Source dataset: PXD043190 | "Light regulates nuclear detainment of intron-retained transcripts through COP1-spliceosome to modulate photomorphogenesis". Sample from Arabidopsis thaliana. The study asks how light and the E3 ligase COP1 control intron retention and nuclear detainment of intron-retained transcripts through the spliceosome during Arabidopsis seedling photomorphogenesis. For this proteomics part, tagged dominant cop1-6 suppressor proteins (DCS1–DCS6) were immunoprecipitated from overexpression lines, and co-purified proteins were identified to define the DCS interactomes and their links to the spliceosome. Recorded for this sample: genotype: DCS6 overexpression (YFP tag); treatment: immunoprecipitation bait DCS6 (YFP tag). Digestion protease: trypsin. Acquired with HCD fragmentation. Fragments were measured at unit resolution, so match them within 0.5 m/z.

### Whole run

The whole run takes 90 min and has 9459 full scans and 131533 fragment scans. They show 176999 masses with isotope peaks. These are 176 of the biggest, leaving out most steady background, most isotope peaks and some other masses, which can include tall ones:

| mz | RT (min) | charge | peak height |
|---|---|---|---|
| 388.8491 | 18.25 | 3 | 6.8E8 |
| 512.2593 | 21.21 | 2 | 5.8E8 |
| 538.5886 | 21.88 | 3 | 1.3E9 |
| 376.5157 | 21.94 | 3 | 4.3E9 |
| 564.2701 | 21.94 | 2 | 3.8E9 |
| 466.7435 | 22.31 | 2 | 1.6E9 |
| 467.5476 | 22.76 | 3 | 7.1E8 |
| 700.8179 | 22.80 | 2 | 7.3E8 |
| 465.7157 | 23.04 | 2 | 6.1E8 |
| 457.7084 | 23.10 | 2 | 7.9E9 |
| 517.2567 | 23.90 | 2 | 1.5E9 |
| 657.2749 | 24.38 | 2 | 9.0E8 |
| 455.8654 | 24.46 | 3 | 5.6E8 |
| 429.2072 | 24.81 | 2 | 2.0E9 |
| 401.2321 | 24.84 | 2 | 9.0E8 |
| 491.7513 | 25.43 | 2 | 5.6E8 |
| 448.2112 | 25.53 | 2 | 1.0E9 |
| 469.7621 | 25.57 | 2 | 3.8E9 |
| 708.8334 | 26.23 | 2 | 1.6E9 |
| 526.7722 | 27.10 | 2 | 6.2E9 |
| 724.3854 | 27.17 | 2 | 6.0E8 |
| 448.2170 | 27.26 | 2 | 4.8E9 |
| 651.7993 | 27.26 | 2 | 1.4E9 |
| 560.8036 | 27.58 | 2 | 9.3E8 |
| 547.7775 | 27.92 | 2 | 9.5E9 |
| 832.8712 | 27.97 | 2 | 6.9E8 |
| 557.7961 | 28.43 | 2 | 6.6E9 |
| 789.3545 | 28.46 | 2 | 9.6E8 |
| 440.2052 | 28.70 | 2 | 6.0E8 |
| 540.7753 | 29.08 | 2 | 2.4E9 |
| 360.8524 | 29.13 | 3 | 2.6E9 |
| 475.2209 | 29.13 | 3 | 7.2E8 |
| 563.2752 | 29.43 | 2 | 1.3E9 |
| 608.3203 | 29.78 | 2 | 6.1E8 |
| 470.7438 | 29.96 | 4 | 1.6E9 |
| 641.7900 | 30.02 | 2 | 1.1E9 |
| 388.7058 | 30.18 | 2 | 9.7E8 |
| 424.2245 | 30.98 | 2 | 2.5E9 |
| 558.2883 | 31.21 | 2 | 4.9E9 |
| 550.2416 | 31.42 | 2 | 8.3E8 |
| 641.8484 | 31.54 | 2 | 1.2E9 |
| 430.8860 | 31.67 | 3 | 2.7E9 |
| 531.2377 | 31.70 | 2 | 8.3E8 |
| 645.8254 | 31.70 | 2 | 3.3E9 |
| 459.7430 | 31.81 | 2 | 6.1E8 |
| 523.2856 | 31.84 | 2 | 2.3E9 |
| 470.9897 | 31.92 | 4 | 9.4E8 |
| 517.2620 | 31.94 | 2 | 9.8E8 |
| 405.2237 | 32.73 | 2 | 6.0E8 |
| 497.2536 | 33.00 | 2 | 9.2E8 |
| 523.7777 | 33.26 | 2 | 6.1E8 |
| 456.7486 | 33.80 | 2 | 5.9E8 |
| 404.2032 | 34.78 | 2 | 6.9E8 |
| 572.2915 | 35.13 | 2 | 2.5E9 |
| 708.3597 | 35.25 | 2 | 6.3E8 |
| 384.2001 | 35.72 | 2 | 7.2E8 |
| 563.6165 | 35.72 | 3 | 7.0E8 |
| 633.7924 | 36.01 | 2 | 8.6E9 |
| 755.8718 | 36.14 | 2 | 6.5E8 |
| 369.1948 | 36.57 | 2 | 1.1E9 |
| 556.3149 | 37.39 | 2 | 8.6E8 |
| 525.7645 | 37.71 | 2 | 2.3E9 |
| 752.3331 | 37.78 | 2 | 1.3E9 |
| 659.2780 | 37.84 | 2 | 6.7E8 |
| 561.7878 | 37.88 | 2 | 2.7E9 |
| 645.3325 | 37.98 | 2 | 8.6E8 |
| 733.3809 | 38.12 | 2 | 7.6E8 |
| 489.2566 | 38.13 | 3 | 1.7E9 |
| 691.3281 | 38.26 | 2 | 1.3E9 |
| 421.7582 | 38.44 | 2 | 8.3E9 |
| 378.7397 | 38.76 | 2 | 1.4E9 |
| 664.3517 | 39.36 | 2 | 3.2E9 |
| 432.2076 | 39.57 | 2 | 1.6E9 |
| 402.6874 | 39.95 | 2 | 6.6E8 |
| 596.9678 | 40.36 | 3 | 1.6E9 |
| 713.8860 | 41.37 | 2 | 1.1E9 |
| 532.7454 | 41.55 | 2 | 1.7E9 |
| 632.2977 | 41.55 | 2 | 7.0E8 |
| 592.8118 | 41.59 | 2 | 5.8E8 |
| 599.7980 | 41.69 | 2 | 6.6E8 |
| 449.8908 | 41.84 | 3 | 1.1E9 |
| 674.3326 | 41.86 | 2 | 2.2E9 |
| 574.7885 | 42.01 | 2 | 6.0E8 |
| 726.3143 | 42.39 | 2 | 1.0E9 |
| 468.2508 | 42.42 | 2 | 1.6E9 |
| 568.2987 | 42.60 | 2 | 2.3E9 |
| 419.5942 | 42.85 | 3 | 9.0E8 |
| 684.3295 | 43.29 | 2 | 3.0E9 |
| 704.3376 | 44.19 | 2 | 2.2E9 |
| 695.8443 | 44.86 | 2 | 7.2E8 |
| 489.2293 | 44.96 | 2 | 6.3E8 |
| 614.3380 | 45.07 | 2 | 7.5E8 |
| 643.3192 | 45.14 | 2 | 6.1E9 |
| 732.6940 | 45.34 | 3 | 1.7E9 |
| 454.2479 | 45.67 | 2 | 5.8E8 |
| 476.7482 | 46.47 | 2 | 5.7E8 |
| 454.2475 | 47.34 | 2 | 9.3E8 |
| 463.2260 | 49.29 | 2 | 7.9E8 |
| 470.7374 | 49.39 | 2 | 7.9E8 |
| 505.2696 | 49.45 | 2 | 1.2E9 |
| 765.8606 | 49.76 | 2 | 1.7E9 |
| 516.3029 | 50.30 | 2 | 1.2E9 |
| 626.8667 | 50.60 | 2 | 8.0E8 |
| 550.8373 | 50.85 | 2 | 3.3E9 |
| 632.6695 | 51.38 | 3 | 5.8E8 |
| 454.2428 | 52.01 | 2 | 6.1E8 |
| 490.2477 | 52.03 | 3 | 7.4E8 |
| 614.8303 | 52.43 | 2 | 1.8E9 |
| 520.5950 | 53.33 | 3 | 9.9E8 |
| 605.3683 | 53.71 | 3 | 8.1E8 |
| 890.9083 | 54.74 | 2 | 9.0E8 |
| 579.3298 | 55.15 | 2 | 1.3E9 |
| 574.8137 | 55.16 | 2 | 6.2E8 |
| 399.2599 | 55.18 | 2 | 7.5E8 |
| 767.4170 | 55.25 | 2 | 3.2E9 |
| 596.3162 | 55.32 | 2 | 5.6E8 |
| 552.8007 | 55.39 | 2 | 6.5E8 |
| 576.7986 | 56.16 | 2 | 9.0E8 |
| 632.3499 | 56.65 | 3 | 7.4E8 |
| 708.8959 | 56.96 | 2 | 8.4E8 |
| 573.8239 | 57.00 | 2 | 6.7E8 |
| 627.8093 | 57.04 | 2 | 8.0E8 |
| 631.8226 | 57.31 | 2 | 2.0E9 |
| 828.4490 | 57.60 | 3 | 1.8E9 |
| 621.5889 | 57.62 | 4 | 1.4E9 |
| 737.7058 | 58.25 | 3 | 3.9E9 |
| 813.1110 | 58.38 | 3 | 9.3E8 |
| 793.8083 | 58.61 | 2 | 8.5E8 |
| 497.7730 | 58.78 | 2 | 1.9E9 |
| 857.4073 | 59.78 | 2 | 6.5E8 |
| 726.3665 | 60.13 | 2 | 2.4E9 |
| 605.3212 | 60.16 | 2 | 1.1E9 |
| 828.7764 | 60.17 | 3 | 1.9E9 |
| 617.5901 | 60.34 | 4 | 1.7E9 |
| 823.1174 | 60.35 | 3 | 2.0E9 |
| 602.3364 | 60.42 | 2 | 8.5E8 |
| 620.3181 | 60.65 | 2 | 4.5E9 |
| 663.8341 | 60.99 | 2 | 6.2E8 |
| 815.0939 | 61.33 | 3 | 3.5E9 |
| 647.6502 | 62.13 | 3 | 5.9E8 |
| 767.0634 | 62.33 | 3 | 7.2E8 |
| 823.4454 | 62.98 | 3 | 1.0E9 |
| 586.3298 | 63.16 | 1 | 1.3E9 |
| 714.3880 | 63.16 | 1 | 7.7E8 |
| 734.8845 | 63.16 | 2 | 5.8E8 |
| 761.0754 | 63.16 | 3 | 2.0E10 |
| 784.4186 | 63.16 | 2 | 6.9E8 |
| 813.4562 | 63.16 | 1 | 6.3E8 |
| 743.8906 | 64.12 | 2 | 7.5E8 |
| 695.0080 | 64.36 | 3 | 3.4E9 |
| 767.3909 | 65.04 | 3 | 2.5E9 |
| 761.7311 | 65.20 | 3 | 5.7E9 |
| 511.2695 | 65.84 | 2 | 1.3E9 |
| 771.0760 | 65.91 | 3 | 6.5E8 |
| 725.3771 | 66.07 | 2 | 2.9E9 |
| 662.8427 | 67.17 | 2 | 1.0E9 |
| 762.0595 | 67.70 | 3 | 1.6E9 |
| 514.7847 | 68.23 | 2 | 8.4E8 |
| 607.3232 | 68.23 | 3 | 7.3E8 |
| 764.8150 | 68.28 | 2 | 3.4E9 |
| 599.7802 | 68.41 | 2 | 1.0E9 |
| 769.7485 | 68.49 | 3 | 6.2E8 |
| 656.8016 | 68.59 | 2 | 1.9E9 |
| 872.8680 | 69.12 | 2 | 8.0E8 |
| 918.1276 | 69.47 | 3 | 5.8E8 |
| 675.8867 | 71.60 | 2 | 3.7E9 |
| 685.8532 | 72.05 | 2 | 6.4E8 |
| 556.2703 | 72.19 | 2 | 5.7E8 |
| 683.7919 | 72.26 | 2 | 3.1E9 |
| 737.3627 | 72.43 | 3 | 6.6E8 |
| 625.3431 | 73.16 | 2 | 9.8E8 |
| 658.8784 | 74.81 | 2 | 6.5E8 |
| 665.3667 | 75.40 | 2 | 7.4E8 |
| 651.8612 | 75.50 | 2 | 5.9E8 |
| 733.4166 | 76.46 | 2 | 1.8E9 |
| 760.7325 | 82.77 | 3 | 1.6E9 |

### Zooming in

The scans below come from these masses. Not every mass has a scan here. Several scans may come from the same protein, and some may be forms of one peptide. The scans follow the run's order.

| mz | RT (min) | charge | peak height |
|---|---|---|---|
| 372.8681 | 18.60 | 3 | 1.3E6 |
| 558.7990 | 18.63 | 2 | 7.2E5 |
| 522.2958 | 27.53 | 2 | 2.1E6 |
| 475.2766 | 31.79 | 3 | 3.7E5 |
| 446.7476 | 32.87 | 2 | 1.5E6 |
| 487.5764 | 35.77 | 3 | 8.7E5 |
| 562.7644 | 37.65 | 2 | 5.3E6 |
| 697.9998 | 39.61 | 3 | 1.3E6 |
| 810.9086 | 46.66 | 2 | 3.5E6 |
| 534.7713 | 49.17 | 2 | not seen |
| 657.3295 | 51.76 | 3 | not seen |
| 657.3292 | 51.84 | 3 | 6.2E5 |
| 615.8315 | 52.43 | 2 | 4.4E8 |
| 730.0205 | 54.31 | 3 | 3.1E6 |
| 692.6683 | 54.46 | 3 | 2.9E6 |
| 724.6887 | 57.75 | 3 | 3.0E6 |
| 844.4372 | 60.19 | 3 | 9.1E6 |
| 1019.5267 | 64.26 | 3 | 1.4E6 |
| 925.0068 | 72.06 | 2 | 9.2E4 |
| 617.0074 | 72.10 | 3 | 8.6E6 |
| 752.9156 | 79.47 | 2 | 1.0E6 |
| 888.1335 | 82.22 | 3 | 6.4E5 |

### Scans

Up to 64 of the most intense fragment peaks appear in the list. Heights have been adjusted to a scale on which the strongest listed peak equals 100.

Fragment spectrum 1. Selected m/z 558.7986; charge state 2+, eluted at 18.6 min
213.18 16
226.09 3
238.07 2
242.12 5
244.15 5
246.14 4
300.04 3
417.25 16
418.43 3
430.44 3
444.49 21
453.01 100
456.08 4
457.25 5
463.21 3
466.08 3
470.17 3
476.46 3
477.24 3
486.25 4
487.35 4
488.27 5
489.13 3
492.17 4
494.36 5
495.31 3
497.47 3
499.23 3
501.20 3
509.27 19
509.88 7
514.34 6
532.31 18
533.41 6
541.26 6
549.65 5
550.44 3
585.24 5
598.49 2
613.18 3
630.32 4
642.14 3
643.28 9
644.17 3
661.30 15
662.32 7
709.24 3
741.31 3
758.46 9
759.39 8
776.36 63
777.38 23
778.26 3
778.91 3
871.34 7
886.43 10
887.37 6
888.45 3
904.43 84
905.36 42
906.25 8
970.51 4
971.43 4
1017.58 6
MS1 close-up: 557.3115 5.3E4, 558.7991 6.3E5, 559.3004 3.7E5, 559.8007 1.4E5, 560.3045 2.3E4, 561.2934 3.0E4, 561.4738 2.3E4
Match: VIKDEN[+0.9840]GNVK
Posterior probability: 85%
Close rivals: VIKDENGN[+0.9840]VK 10%
Interpreted peaks for the first candidate:
- 246.14: y2
- 417.25: y4
- 532.31: y5
- 661.30: y6
- 776.36: y7
- 904.43: y8
- 453.01: y8(2+)
- 1017.58: y9
- 509.27: y9(2+)
- 213.18: b2
- 585.24: b5
- 871.34: b8
- 970.51: b9
- 643.28: y6-H2O
- 886.43: y8-H2O
- 418.43: y4+i
- 533.41: y5+i
- 644.17: y6-H2O+i
- 662.32: y6+i
- 777.38: y7+i
- 905.36: y8+i

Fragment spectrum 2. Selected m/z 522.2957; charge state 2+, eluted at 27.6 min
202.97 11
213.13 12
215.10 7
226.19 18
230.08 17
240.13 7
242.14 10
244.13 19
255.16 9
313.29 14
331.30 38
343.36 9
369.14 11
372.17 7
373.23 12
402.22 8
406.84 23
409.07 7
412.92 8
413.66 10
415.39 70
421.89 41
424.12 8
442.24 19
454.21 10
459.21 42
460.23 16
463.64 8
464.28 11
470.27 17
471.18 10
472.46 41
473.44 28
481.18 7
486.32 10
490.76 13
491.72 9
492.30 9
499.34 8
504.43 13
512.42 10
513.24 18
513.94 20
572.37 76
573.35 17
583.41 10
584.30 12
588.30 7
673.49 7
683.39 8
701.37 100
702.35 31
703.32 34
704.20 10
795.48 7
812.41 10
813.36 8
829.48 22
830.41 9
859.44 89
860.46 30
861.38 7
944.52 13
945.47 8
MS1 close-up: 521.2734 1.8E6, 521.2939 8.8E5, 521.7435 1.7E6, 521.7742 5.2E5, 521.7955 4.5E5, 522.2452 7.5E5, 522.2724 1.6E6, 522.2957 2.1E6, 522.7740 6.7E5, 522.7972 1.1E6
Match: VDKELGNIR
Posterior probability: 99%
Interpreted peaks:
- 402.22: y3
- 459.21: y4
- 572.37: y5
- 701.37: y6
- 829.48: y7
- 415.39: y7(2+)
- 944.52: y8
- 215.10: b2
- 442.24: y4-NH3
- 683.39: y6-H2O
- 454.21: b4-H2O
- 513.24: precursor-H2O(2+)
- 460.23: y4+i
- 573.35: y5+i
- 702.35: y6+i
- 830.41: y7+i
- 945.47: y8+i

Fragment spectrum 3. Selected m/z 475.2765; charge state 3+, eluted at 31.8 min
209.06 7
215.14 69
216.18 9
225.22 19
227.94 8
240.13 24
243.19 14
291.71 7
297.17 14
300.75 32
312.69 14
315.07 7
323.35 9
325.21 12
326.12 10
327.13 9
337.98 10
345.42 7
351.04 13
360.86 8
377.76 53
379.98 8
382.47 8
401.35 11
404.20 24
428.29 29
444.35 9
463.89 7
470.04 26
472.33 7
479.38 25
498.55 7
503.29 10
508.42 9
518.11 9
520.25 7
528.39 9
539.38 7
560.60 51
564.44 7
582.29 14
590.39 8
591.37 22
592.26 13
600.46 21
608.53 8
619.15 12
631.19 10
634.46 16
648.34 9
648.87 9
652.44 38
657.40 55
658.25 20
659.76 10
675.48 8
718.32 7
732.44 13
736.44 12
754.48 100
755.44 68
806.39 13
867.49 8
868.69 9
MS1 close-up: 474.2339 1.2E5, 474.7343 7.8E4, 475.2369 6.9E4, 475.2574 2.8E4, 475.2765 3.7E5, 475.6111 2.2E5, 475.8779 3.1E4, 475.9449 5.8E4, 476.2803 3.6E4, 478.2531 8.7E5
Match: ELGEKIPGPVKEK
Posterior probability: 99%
Interpreted peaks:
- 404.20: y3
- 503.29: y4
- 600.46: y5
- 300.75: y5(2+)
- 657.40: y6
- 754.48: y7
- 377.76: y7(2+)
- 867.49: y8
- 498.55: y9(2+)
- 591.37: y11(2+)
- 243.19: b2
- 539.38: b5-H2O
- 652.44: b6-H2O
- 215.14: a2
- 658.25: y6+i

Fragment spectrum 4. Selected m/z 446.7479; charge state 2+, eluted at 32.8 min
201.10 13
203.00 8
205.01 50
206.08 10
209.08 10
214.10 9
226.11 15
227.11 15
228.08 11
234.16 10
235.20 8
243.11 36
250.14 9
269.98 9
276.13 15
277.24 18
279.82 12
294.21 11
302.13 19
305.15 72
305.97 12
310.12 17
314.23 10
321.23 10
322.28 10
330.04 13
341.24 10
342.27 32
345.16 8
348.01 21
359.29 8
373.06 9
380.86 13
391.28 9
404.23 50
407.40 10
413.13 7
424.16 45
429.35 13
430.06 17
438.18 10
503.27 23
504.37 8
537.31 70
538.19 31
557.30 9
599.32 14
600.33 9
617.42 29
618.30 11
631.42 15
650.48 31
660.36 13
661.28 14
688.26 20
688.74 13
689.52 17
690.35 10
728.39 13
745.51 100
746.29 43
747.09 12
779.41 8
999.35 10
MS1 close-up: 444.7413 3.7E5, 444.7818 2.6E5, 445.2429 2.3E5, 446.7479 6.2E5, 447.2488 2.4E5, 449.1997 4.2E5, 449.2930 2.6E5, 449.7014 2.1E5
Match: FGANVVSAK
Posterior probability: 99%
Interpreted peaks:
- 305.15: y3
- 404.23: y4
- 503.27: y5
- 617.42: y6
- 688.26: y7
- 345.16: y7(2+)
- 745.51: y8
- 205.01: b2
- 276.13: b3
- 201.10: y2-NH3
- 599.32: y6-H2O
- 373.06: b4-NH3 or y8(2+)
- 728.39: b8-H2O or y8-NH3
- 504.37: y5+i
- 618.30: y6+i

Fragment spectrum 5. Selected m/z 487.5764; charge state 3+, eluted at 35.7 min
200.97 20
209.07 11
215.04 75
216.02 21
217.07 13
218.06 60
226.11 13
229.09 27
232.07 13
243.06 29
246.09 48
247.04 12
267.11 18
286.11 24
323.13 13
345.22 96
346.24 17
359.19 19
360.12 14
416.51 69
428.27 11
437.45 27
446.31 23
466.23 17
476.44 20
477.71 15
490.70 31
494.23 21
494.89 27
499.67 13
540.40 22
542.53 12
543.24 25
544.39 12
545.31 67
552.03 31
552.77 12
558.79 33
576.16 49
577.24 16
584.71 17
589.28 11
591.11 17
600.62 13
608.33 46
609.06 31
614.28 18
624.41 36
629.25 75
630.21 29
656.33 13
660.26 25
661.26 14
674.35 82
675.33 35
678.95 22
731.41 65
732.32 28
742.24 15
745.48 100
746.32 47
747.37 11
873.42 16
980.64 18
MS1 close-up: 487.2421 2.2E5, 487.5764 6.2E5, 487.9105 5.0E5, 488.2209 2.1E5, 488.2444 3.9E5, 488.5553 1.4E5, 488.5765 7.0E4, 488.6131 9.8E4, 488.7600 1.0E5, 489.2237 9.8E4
Match: NMLDNKAEEGIAR
Posterior probability: 99%
Interpreted peaks:
- 545.31: y5
- 674.35: y6
- 745.48: y7
- 873.42: y8
- 437.45: y8(2+)
- 494.23: y9(2+)
- 218.06: a2
- 229.09: b2-NH3 or y2-NH3
- 246.09: b2 or y2
- 359.19: b3 or y3
- 552.03: y10(2+) or b10(2+)
- 608.33: y11(2+) or b11(2+)
- 675.33: y6+i
- 746.32: y7+i

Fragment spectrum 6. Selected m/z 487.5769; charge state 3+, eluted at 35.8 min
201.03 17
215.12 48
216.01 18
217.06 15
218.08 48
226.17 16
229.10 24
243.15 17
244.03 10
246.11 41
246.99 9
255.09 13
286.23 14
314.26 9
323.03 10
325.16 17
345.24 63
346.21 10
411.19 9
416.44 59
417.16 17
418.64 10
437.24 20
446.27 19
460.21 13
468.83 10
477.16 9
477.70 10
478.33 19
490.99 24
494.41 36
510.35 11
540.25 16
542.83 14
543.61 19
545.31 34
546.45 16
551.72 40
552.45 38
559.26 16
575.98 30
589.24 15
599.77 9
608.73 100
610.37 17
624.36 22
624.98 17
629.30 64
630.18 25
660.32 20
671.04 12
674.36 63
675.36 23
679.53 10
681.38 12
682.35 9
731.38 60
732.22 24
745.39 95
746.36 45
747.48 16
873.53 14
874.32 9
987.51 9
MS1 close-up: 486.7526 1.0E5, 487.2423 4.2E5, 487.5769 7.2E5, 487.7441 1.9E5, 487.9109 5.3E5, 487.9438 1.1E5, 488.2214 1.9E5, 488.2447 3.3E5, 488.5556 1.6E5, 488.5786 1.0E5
Same precursor as scan 5 and at about the same time. Shared peaks include scan 5's y5, y6, y7, y8, y8(2+) and y9(2+).
Match: NMLDNKAEEGIAR
Posterior probability: 99%
Interpreted peaks:
- 416.44: y4
- 545.31: y5
- 674.36: y6
- 745.39: y7
- 873.53: y8
- 437.24: y8(2+)
- 987.51: y9
- 494.41: y9(2+)
- 218.08: a2
- 229.10: b2-NH3 or y2-NH3
- 246.11: b2 or y2
- 542.83: b10-H2O(2+) or y10-H2O(2+)
- 551.72: b10(2+) or y10(2+)
- 608.73: y11(2+) or b11(2+)
- 546.45: y5+i
- 675.36: y6+i
- 746.36: y7+i

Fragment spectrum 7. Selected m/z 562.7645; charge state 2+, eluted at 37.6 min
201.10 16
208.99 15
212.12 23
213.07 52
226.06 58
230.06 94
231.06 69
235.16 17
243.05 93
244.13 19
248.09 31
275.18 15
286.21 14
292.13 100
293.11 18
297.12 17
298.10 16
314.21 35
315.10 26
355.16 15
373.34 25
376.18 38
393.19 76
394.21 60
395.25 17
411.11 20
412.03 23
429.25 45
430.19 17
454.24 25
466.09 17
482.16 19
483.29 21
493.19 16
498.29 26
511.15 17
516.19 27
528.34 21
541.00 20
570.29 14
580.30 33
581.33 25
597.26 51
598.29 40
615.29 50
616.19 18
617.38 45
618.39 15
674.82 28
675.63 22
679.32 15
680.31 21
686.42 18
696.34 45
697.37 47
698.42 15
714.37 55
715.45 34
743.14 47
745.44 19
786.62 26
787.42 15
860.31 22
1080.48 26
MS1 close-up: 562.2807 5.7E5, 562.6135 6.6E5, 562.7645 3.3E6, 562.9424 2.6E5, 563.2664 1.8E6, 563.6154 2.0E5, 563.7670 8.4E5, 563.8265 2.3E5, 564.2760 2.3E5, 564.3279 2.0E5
Match: NQADSVVYQT
Posterior probability: 99%
Interpreted peaks:
- 248.09: y2
- 696.34: y6
- 243.05: b2
- 314.21: b3
- 429.25: b4
- 516.19: b5
- 615.29: b6
- 714.37: b7
- 493.19: y4-NH3
- 679.32: y6-NH3
- 226.06: b2-NH3
- 297.12: b3-NH3
- 498.29: b5-H2O
- 597.26: b6-H2O
- 860.31: b8-NH3
- 286.21: a3
- 411.11: y3 or b4-H2O
- 430.19: b4+i
- 616.19: b6+i

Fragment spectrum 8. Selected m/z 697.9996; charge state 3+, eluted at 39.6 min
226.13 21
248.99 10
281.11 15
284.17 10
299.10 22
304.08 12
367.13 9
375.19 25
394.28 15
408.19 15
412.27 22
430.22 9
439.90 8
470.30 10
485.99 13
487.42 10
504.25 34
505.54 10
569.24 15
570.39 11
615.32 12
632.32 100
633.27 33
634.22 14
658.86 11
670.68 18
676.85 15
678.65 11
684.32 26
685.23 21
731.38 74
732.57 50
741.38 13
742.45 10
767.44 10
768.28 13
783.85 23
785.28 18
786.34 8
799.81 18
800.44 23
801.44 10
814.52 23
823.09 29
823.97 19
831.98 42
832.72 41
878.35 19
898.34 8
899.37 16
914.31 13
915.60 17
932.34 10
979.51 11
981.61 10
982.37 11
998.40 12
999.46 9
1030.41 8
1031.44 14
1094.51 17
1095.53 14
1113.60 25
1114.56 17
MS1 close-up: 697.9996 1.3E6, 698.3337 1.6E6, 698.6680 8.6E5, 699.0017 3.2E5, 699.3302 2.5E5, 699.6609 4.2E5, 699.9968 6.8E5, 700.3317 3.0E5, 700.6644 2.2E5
Match: GASTLPKDEVDTM[+15.9949]VQEAER
Posterior probability: 99%
Interpreted peaks:
- 304.08: y2
- 375.19: y3
- 504.25: y4
- 632.32: y5
- 731.38: y6
- 878.35: y7
- 439.90: y7(2+)
- 979.51: y8
- 1094.51: y9
- 783.85: y13(2+)
- 831.98: y14(2+)
- 430.22: b5
- 899.37: b9
- 1113.60: b11
- 615.32: y5-NH3
- 299.10: b4-H2O
- 412.27: b5-H2O
- 633.27: y5+i
- 1095.53: y9+i
- 1114.56: b11+i

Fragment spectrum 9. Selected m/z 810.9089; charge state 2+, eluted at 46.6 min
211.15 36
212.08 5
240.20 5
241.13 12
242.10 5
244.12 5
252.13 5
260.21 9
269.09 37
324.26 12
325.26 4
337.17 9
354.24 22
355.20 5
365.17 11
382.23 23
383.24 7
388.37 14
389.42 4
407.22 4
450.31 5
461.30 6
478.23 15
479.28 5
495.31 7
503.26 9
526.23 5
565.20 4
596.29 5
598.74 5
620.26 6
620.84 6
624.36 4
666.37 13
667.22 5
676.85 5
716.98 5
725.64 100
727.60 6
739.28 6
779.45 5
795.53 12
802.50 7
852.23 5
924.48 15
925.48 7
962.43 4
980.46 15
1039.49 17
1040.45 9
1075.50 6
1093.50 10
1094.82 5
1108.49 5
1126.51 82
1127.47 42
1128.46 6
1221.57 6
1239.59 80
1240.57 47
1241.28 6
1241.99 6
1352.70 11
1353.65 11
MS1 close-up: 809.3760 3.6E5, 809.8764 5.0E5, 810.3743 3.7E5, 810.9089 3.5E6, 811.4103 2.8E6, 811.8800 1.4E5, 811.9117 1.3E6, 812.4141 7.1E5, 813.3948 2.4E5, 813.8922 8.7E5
Match: GNPILSDEEYDKLK
Posterior probability: 99%
Interpreted peaks:
- 260.21: y2
- 388.37: y3
- 503.26: y4
- 666.37: y5
- 795.53: y6
- 924.48: y7
- 1039.49: y8
- 1126.51: y9
- 1239.59: y10
- 620.26: y10(2+)
- 1352.70: y11
- 676.85: y11(2+)
- 725.64: y12(2+)
- 269.09: b3
- 382.23: b4
- 495.31: b5
- 1108.49: y9-H2O
- 1221.57: y10-H2O
- 252.13: b3-NH3
- 365.17: b4-NH3
- 478.23: b5-NH3
- 565.20: b6-NH3
- 241.13: a3
- 354.24: a4
- 383.24: b4+i
- 389.42: y3+i
- 479.28: b5-NH3+i
- 667.22: y5+i
- 925.48: y7+i
- 1040.45: y8+i
- 1127.47: y9+i
- 1240.57: y10+i
- 1353.65: y11+i

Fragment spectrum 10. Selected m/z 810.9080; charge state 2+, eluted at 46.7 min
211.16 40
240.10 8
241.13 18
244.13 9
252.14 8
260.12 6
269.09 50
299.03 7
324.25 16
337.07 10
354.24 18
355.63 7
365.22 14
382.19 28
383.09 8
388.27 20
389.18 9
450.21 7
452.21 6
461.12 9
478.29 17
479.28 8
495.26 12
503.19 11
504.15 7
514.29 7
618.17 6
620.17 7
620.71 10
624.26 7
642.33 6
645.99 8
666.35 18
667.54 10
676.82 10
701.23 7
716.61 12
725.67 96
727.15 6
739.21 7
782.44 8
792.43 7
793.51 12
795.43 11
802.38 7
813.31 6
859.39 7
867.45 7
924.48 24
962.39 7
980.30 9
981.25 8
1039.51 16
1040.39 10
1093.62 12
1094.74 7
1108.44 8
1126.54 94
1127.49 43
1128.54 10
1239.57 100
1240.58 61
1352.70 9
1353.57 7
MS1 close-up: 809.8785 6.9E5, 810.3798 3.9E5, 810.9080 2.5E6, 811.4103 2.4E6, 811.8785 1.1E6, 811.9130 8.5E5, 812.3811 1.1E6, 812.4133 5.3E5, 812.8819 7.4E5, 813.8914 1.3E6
The same precursor as scan 9 and at about the same time. Recurring here: scan 9's y6, y7, y8, y9, y10, y11, y11(2+) and y12(2+).
Match: GNPILSDEEYDKLK
Posterior probability: 99%
Interpreted peaks:
- 260.12: y2
- 388.27: y3
- 503.19: y4
- 666.35: y5
- 795.43: y6
- 924.48: y7
- 1039.51: y8
- 1126.54: y9
- 1239.57: y10
- 1352.70: y11
- 676.82: y11(2+)
- 725.67: y12(2+)
- 782.44: y13(2+)
- 269.09: b3
- 382.19: b4
- 495.26: b5
- 1108.44: y9-H2O
- 252.14: b3-NH3
- 365.22: b4-NH3
- 478.29: b5-NH3
- 241.13: a3
- 354.24: a4
- 383.09: b4+i
- 667.54: y5+i
- 1040.39: y8+i
- 1127.49: y9+i
- 1240.58: y10+i
- 1353.57: y11+i

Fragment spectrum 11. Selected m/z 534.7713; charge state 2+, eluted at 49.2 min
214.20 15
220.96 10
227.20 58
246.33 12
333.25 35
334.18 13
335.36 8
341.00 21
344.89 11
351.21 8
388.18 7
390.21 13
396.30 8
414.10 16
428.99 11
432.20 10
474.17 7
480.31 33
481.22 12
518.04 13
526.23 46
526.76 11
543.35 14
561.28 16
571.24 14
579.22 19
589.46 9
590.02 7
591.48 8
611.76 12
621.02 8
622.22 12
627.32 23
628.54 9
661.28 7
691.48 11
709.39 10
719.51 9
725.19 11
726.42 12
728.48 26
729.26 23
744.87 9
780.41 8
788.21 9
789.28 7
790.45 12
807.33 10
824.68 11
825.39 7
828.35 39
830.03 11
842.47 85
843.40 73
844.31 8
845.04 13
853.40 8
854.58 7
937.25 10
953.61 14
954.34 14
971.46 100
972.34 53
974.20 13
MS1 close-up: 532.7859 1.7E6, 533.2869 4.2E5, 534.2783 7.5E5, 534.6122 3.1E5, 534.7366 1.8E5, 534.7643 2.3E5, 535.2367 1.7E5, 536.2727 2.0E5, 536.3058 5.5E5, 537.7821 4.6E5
Match: PENTFFSVK
Posterior probability: 99%
Interpreted peaks:
- 246.33: y2
- 333.25: y3
- 480.31: y4
- 627.32: y5
- 728.48: y6
- 842.47: y7
- 971.46: y8
- 227.20: b2
- 341.00: b3
- 589.46: b5
- 825.39: y7-NH3
- 571.24: b5-H2O
- 526.23: precursor-H2O(2+)
- 481.22: y4+i
- 972.34: y8+i

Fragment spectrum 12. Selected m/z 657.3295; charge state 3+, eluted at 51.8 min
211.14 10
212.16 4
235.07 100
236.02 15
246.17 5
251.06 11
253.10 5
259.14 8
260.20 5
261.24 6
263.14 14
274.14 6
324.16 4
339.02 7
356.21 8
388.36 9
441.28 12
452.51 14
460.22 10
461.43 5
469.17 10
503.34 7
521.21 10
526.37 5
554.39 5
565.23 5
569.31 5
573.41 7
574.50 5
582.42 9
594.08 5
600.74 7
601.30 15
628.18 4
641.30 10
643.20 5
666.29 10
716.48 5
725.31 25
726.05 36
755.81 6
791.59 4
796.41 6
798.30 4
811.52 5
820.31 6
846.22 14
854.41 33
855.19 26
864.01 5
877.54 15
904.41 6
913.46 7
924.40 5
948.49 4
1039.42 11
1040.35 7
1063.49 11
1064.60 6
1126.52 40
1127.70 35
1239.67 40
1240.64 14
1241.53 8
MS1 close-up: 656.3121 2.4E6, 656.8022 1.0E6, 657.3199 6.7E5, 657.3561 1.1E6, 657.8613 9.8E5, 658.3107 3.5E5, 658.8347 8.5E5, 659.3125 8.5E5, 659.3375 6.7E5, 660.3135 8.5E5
Compared with scan 9, this peptide measures about 349.16 Da heavier. Shared peaks include that scan's y3, y4, y5, y7, y8, y9 and y10.
Match: YVSGNPILSDEEYDKLK
Posterior probability: 99%
Interpreted peaks:
- 388.36: y3
- 503.34: y4
- 666.29: y5
- 924.40: y7
- 1039.42: y8
- 1126.52: y9
- 1239.67: y10
- 854.41: y15(2+)
- 263.14: b2
- 521.21: b5
- 716.48: y12-H2O(2+)
- 601.30: b6-NH3
- 913.46: b9-H2O
- 235.07: a2
- 725.31: y12(2+) or b13-H2O(2+)
- 1040.35: y8+i
- 1127.70: y9+i
- 1240.64: y10+i

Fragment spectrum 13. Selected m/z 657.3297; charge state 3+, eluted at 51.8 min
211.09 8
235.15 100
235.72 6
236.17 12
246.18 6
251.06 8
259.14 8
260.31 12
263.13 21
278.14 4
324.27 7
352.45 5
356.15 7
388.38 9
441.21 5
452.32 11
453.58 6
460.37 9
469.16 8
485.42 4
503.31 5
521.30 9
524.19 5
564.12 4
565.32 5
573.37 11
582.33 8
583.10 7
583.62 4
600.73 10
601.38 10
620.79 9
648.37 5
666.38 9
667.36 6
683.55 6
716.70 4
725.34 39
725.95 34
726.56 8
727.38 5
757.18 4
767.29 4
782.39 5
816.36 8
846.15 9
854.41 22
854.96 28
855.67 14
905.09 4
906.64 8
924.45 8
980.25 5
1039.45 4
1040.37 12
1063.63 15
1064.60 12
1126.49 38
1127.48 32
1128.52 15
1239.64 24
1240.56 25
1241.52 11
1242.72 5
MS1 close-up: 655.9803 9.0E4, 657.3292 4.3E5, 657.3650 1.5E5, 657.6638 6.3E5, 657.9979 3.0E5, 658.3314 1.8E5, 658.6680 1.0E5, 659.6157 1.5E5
The same precursor as scan 12 and at about the same time. Recurring here: scan 12's b5, y3, y5, y7, y8, y9, y10 and y15(2+).
Match: YVSGNPILSDEEYDKLK
Posterior probability: 99%
Interpreted peaks:
- 260.31: y2
- 388.38: y3
- 666.38: y5
- 924.45: y7
- 1039.45: y8
- 1126.49: y9
- 1239.64: y10
- 620.79: y10(2+)
- 782.39: y13(2+)
- 854.41: y15(2+)
- 263.13: b2
- 521.30: b5
- 485.42: y4-H2O
- 648.37: y5-H2O
- 601.38: b6-NH3
- 235.15: a2
- 725.34: y12(2+) or b13-H2O(2+)
- 1127.48: y9+i

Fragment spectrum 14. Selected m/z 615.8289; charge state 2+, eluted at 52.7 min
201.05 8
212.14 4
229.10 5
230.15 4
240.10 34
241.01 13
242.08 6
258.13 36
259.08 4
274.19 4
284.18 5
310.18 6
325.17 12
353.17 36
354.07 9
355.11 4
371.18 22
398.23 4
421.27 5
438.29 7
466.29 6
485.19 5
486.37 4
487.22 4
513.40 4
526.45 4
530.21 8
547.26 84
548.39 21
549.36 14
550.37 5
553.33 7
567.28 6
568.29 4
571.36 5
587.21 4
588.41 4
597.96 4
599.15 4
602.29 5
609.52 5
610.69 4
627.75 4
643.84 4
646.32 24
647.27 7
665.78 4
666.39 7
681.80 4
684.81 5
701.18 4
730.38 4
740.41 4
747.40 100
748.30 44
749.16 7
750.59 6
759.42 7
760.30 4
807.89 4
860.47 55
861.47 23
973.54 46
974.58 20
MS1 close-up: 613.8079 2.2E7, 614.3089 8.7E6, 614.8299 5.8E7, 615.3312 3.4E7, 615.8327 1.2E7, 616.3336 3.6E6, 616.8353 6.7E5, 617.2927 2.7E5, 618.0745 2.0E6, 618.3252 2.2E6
Match: EQLITVPMGSR
Posterior probability: 99%
Interpreted peaks:
- 547.26: y5
- 646.32: y6
- 747.40: y7
- 860.47: y8
- 973.54: y9
- 258.13: b2
- 371.18: b3
- 530.21: y5-NH3
- 730.38: y7-NH3
- 240.10: b2-H2O
- 353.17: b3-H2O
- 466.29: b4-H2O
- 567.28: b5-H2O
- 666.39: b6-H2O
- 548.39: y5+i
- 647.27: y6+i
- 748.30: y7+i
- 861.47: y8+i
- 974.58: y9+i

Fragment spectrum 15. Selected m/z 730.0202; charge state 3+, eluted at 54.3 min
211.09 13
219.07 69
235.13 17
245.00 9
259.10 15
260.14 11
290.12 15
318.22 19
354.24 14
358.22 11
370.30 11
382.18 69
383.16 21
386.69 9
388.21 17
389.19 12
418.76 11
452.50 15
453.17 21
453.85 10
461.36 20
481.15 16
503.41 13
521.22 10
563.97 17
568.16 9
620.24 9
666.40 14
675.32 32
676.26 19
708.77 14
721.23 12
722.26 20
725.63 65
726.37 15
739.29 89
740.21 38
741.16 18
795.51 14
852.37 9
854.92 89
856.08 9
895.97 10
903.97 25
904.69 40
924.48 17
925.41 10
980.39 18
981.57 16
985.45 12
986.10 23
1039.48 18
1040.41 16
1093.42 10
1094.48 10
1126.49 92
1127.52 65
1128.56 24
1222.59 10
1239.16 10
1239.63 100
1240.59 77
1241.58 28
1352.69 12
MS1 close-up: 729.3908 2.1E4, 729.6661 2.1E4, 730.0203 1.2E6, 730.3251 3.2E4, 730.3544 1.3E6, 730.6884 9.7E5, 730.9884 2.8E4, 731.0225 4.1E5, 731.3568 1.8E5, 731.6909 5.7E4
Against scan 13, the neutral mass is about 218.07 Da heavier. Shared peaks include that scan's y2, y3, y5, y7, y8, y9 and y10. Moved by the same mass: scan 13's b2 to 481.15 (b4 here), b5 to 739.29 (b7 here).
Match: M[+15.9949]AYVSGNPILSDEEYDKLK
Posterior probability: 99%
Interpreted peaks:
- 260.14: y2
- 388.21: y3
- 503.41: y4
- 666.40: y5
- 795.51: y6
- 924.48: y7
- 1039.48: y8
- 1126.49: y9
- 563.97: y9(2+)
- 1239.63: y10
- 620.24: y10(2+)
- 1352.69: y11
- 725.63: y12(2+)
- 854.92: y15(2+)
- 903.97: y16(2+)
- 985.45: y17(2+)
- 219.07: b2
- 382.18: b3
- 481.15: b4
- 568.16: b5
- 739.29: b7
- 1222.59: y10-NH3
- 721.23: b7-H2O
- 722.26: b7-NH3
- 453.17: a4
- 370.30: y3-H2O or b7(2+)
- 383.16: b3+i
- 740.21: b7+i
- 925.41: y7+i
- 1127.52: y9+i
- 1240.59: y10+i

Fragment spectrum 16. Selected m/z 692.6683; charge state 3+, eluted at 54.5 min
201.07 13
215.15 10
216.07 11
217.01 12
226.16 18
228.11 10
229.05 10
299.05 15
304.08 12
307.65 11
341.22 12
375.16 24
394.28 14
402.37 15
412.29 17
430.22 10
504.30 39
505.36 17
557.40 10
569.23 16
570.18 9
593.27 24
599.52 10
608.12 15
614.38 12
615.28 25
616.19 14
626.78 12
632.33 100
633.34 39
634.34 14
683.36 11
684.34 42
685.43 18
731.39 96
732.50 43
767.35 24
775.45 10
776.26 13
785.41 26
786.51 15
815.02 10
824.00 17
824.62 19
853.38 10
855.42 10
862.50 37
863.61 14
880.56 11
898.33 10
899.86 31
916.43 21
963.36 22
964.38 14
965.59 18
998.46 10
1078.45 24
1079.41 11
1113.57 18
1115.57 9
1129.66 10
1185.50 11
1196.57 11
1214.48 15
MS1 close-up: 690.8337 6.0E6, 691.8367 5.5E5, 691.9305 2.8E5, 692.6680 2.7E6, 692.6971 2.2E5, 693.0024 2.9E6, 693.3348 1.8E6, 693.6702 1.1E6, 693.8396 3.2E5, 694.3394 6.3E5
Compared with scan 8, this peptide measures about 15.99 Da lighter. Recurring here: scan 8's b5, b11, y2, y3, y4, y5 and y6. Moved by the same mass, divided by the ion's charge: that scan's y7 to 862.50, y8 to 963.36, y9 to 1078.45, y13(2+) to 775.45, y14(2+) to 824.00.
Match: GASTLPKDEVDTMVQEAER
Posterior probability: 99%
Interpreted peaks:
- 304.08: y2
- 375.16: y3
- 504.30: y4
- 632.33: y5
- 731.39: y6
- 862.50: y7
- 963.36: y8
- 1078.45: y9
- 775.45: y13(2+)
- 824.00: y14(2+)
- 880.56: y15(2+)
- 216.07: b3
- 430.22: b5
- 998.46: b10
- 1113.57: b11
- 557.40: b11(2+)
- 1214.48: b12
- 608.12: b12(2+)
- 614.38: y5-H2O
- 412.29: b5-H2O
- 505.36: y4+i
- 633.34: y5+i
- 732.50: y6+i
- 863.61: y7+i
- 964.38: y8+i
- 1079.41: y9+i

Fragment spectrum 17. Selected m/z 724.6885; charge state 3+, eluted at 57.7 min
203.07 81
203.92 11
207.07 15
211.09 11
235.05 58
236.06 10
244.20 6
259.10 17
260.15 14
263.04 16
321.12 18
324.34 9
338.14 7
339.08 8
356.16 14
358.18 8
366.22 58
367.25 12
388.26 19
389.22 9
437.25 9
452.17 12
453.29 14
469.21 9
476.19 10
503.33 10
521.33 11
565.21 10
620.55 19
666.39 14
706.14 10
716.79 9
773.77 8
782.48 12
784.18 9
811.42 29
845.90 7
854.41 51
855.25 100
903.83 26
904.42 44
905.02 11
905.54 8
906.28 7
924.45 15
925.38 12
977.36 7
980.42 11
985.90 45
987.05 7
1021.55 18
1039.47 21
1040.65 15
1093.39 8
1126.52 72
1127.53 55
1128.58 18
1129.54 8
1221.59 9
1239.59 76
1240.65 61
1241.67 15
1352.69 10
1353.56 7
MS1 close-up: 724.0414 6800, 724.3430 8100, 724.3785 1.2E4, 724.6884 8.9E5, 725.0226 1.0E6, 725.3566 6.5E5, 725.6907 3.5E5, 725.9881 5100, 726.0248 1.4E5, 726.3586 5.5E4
Compared with scan 15, this peptide measures about 16.00 Da lighter. Shared peaks include scan 15's y7, y8, y9, y10, y10(2+), y11, y16(2+) and y17(2+). Shifted by that mass: that scan's b2 to 203.07, b3 to 366.22.
Match: MAYVSGNPILSDEEYDKLK
Posterior probability: 99%
Interpreted peaks:
- 260.15: y2
- 388.26: y3
- 503.33: y4
- 666.39: y5
- 924.45: y7
- 1039.47: y8
- 1126.52: y9
- 1239.59: y10
- 620.55: y10(2+)
- 1352.69: y11
- 782.48: y13(2+)
- 854.41: y15(2+)
- 904.42: y16(2+)
- 985.90: y17(2+)
- 203.07: b2
- 366.22: b3
- 1221.59: y10-H2O
- 338.14: a3
- 437.25: a4
- 367.25: b3+i
- 1040.65: y8+i
- 1127.53: y9+i
- 1240.65: y10+i
- 1353.56: y11+i

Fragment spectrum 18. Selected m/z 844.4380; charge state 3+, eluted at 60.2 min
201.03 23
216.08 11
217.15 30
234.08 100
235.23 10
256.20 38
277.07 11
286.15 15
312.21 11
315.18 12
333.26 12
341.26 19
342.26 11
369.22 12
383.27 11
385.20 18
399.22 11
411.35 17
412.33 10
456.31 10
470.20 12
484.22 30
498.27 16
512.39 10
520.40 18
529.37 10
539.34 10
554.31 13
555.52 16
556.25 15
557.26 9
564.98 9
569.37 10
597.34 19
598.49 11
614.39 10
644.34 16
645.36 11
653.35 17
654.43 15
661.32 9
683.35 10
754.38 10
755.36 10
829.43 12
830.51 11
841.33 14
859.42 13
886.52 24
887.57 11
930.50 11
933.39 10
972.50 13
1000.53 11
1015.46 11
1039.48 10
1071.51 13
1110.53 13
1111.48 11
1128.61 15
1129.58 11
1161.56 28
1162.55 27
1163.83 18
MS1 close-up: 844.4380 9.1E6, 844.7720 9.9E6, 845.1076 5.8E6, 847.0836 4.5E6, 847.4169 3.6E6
Match: VVGIDLGTTNSAVAAM[+15.9949]EGGKPTIVTN
Posterior probability: 99%
Interpreted peaks:
- 234.08: y2
- 333.26: y3
- 644.34: y6
- 829.43: y8
- 886.52: y9
- 1015.46: y10
- 1162.55: y11
- 256.20: b3
- 369.22: b4
- 484.22: b5
- 597.34: b6
- 1128.61: b12
- 614.39: b13(2+)
- 216.08: y2-H2O
- 217.15: y2-NH3
- 315.18: y3-H2O
- 754.38: y7-H2O
- 1039.48: b11-H2O
- 1110.53: b12-H2O
- 341.26: a4
- 456.31: a5
- 569.37: a6
- 887.57: y9+i
- 1111.48: b12-H2O+i
- 1129.58: b12+i

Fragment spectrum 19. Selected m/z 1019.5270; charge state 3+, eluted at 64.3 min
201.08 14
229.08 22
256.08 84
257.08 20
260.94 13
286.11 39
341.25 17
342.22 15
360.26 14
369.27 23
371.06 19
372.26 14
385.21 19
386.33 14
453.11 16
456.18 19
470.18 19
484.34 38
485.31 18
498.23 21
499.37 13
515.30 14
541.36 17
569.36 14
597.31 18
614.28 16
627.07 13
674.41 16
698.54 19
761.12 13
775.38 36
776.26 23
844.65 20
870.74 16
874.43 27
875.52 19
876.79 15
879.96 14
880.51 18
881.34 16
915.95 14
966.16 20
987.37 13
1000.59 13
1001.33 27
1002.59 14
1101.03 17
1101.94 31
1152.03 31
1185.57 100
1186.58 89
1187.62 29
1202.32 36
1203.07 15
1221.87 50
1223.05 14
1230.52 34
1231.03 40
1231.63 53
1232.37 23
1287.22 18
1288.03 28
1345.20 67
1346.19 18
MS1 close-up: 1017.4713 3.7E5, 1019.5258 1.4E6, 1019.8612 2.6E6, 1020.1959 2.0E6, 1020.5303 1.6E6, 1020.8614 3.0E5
Compared with scan 18, this peptide measures about 525.27 Da heavier. Recurring here: scan 18's b3, b4, b5 and b6.
Match: VVGIDLGTTNSAVAAMEGGKPTIVTNAEGQR
Posterior probability: 99%
Interpreted peaks:
- 360.26: y3
- 674.41: y6
- 775.38: y7
- 874.43: y8
- 1185.57: y11
- 844.65: y16(2+)
- 879.96: y17(2+)
- 915.95: y18(2+)
- 1000.59: y20(2+)
- 1101.03: y22(2+)
- 1152.03: y23(2+)
- 1202.32: y24(2+)
- 1231.03: y25(2+)
- 1287.22: y26(2+)
- 256.08: b3
- 369.27: b4
- 484.34: b5
- 597.31: b6
- 286.11: y2-NH3
- 341.25: a4
- 569.36: a6
- 776.26: y7+i
- 875.52: y8+i
- 1186.58: y11+i

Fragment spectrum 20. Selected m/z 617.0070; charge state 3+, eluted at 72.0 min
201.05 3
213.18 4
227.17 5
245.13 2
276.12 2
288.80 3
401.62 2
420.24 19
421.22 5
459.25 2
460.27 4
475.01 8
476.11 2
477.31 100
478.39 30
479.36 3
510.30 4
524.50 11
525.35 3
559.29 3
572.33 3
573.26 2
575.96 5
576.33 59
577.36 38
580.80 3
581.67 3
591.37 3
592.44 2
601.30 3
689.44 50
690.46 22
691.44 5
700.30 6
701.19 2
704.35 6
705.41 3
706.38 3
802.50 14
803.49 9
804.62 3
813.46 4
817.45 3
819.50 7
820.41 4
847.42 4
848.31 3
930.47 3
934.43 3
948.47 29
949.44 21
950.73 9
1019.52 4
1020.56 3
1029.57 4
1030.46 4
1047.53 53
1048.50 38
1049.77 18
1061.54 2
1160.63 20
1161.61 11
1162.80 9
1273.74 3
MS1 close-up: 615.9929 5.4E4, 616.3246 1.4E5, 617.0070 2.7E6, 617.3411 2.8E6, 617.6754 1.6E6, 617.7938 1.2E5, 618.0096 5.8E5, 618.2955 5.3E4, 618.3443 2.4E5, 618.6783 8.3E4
Match: LSFKDIDEVILVGGSTR
Posterior probability: 99%
Interpreted peaks:
- 276.12: y2
- 420.24: y4
- 477.31: y5
- 576.33: y6
- 288.80: y6(2+)
- 689.44: y7
- 802.50: y8
- 201.05: b2
- 591.37: b5
- 704.35: b6
- 819.50: b7
- 948.47: b8
- 475.01: b8(2+)
- 1047.53: b9
- 524.50: b9(2+)
- 1160.63: b10
- 580.80: b10(2+)
- 1273.74: b11
- 460.27: y5-NH3
- 559.29: y6-NH3
- 930.47: b8-H2O
- 1029.57: b9-H2O
- 421.22: y4+i
- 478.39: y5+i
- 690.46: y7+i
- 705.41: b6+i
- 803.49: y8+i
- 820.41: b7+i
- 949.44: b8+i
- 1048.50: b9+i
- 1161.61: b10+i

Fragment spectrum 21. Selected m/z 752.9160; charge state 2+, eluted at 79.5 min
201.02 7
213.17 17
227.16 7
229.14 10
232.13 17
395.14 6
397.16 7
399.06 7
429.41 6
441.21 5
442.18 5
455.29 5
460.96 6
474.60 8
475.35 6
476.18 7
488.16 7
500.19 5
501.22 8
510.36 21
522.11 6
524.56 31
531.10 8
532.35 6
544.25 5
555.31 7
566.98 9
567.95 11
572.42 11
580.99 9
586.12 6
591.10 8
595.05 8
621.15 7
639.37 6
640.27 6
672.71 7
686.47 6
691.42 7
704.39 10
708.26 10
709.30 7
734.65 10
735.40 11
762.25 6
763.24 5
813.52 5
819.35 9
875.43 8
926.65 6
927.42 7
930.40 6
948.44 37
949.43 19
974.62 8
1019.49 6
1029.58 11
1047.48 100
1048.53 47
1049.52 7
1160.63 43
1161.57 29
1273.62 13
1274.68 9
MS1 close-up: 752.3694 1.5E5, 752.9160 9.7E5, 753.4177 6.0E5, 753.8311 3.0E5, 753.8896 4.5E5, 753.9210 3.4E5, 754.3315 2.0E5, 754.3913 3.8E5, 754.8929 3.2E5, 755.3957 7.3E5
Compared with scan 20, this peptide measures about 344.18 Da lighter. Shared peaks include that scan's b6, b7, b8, b9, b9(2+), b10, b10(2+) and b11. Shifted by that mass: that scan's y6 to 232.13 (y3 here).
Match: LSFKDIDEVILVGG
Posterior probability: 99%
Interpreted peaks:
- 232.13: y3
- 1029.58: y10
- 201.02: b2
- 476.18: b4
- 704.39: b6
- 819.35: b7
- 948.44: b8
- 1047.48: b9
- 524.56: b9(2+)
- 1160.63: b10
- 580.99: b10(2+)
- 1273.62: b11
- 441.21: y5-NH3
- 930.40: b8-H2O
- 1019.49: a9
- 949.43: b8+i
- 1048.53: b9+i
- 1161.57: b10+i
- 1274.68: b11+i

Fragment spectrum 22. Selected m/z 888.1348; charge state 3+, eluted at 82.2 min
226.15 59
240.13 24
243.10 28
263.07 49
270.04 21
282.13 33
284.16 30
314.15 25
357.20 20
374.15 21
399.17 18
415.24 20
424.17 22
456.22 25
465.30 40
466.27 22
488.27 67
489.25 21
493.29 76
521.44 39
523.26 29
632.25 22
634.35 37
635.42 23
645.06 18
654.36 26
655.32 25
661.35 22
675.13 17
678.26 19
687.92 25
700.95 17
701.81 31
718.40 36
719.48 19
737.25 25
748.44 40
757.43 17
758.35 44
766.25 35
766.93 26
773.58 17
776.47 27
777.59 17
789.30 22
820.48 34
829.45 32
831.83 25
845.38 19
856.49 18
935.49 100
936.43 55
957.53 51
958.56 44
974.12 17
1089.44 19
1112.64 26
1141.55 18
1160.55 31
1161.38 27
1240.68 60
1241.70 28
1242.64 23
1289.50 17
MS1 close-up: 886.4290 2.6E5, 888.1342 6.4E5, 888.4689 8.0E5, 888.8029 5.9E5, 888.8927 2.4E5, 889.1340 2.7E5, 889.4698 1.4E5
Match: ALVPAAGPAPPVAQPPSPAALADDPGAML
Posterior probability: 90%
Interpreted peaks:
- 263.07: y2
- 488.27: y5
- 789.30: y8
- 1141.55: y12
- 284.16: b3
- 523.26: b6
- 748.44: b9
- 1112.64: b13
- 1240.68: b14
- 718.40: y7 or b16(2+)
- 845.38: b10 or b19(2+)
- 489.25: y5+i
- 1241.70: b14+i

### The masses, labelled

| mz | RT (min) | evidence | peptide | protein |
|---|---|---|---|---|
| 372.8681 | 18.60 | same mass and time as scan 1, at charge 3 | VIKDEN[+0.9840]GNVK (site uncertain) | HSP70-7 |
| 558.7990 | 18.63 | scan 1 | VIKDEN[+0.9840]GNVK (site uncertain) | HSP70-7 |
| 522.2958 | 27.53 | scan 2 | VDKELGNIR | ALPHA-ADR (or a close relative) |
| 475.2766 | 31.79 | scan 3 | ELGEKIPGPVKEK | HSP70-7 |
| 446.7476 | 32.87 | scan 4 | FGANVVSAK | ALPHA-ADR |
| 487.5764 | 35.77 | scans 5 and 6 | NMLDNKAEEGIAR | Bms1-type G domain-containing protein (A0A178WK84) |
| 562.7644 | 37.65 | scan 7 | NQADSVVYQT | HSP70-7 (or a close relative) |
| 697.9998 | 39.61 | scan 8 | GASTLPKDEVDTM[+15.9949]VQEAER | HSP70-7 |
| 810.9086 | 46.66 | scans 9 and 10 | GNPILSDEEYDKLK | PGRL1B |
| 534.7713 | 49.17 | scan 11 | PENTFFSVK | HSP70-7 (or a close relative) |
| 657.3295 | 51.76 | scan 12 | YVSGNPILSDEEYDKLK | PGRL1B |
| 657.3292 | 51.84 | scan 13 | YVSGNPILSDEEYDKLK | PGRL1B |
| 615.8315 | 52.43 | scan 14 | EQLITVPMGSR | ALPHA-ADR |
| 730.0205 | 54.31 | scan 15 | M[+15.9949]AYVSGNPILSDEEYDKLK | PGRL1B |
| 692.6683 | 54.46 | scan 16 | GASTLPKDEVDTMVQEAER | HSP70-7 |
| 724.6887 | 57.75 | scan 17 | MAYVSGNPILSDEEYDKLK | PGRL1B |
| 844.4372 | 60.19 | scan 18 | VVGIDLGTTNSAVAAM[+15.9949]EGGKPTIVTN | HSP70-7 (or a close relative) |
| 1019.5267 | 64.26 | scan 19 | VVGIDLGTTNSAVAAMEGGKPTIVTNAEGQR | HSP70-7 (or a close relative) |
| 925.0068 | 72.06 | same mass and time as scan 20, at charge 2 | LSFKDIDEVILVGGSTR | HSP70-7 (or a close relative) |
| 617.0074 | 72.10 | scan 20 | LSFKDIDEVILVGGSTR | HSP70-7 (or a close relative) |
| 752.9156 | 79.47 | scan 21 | LSFKDIDEVILVGG | HSP70-7 (or a close relative) |
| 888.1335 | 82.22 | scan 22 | ALVPAAGPAPPVAQPPSPAALADDPGAML | ALPHA-ADR |

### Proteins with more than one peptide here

- Scans 1, 3, 7, 8, 11, 16, 18, 19, 20 and 21: 9 peptides of Heat shock 70 kDa protein 7, chloroplastic (HSP70-7, Q9LTX9). These scans cover residues 80-110, 138-146, 167-176, 400-416, 574-592, 608-617 and 623-635 of its 718 residues. 6 of the peptides could also come from a close relative.
- Scans 2, 4, 14 and 22: 4 peptides of AP-2 complex subunit alpha-1 (ALPHA-ADR, Q8LPL6). These scans cover residues 27-35, 838-846 and 969-1008 of its 1012 residues. 1 of the peptides could also come from a close relative.
- Scans 9, 10, 12, 13, 15 and 17: 3 peptides of PGR5-like protein 1B, chloroplastic (PGRL1B, Q8GYC7). These scans cover residues 137-155 of its 313 residues.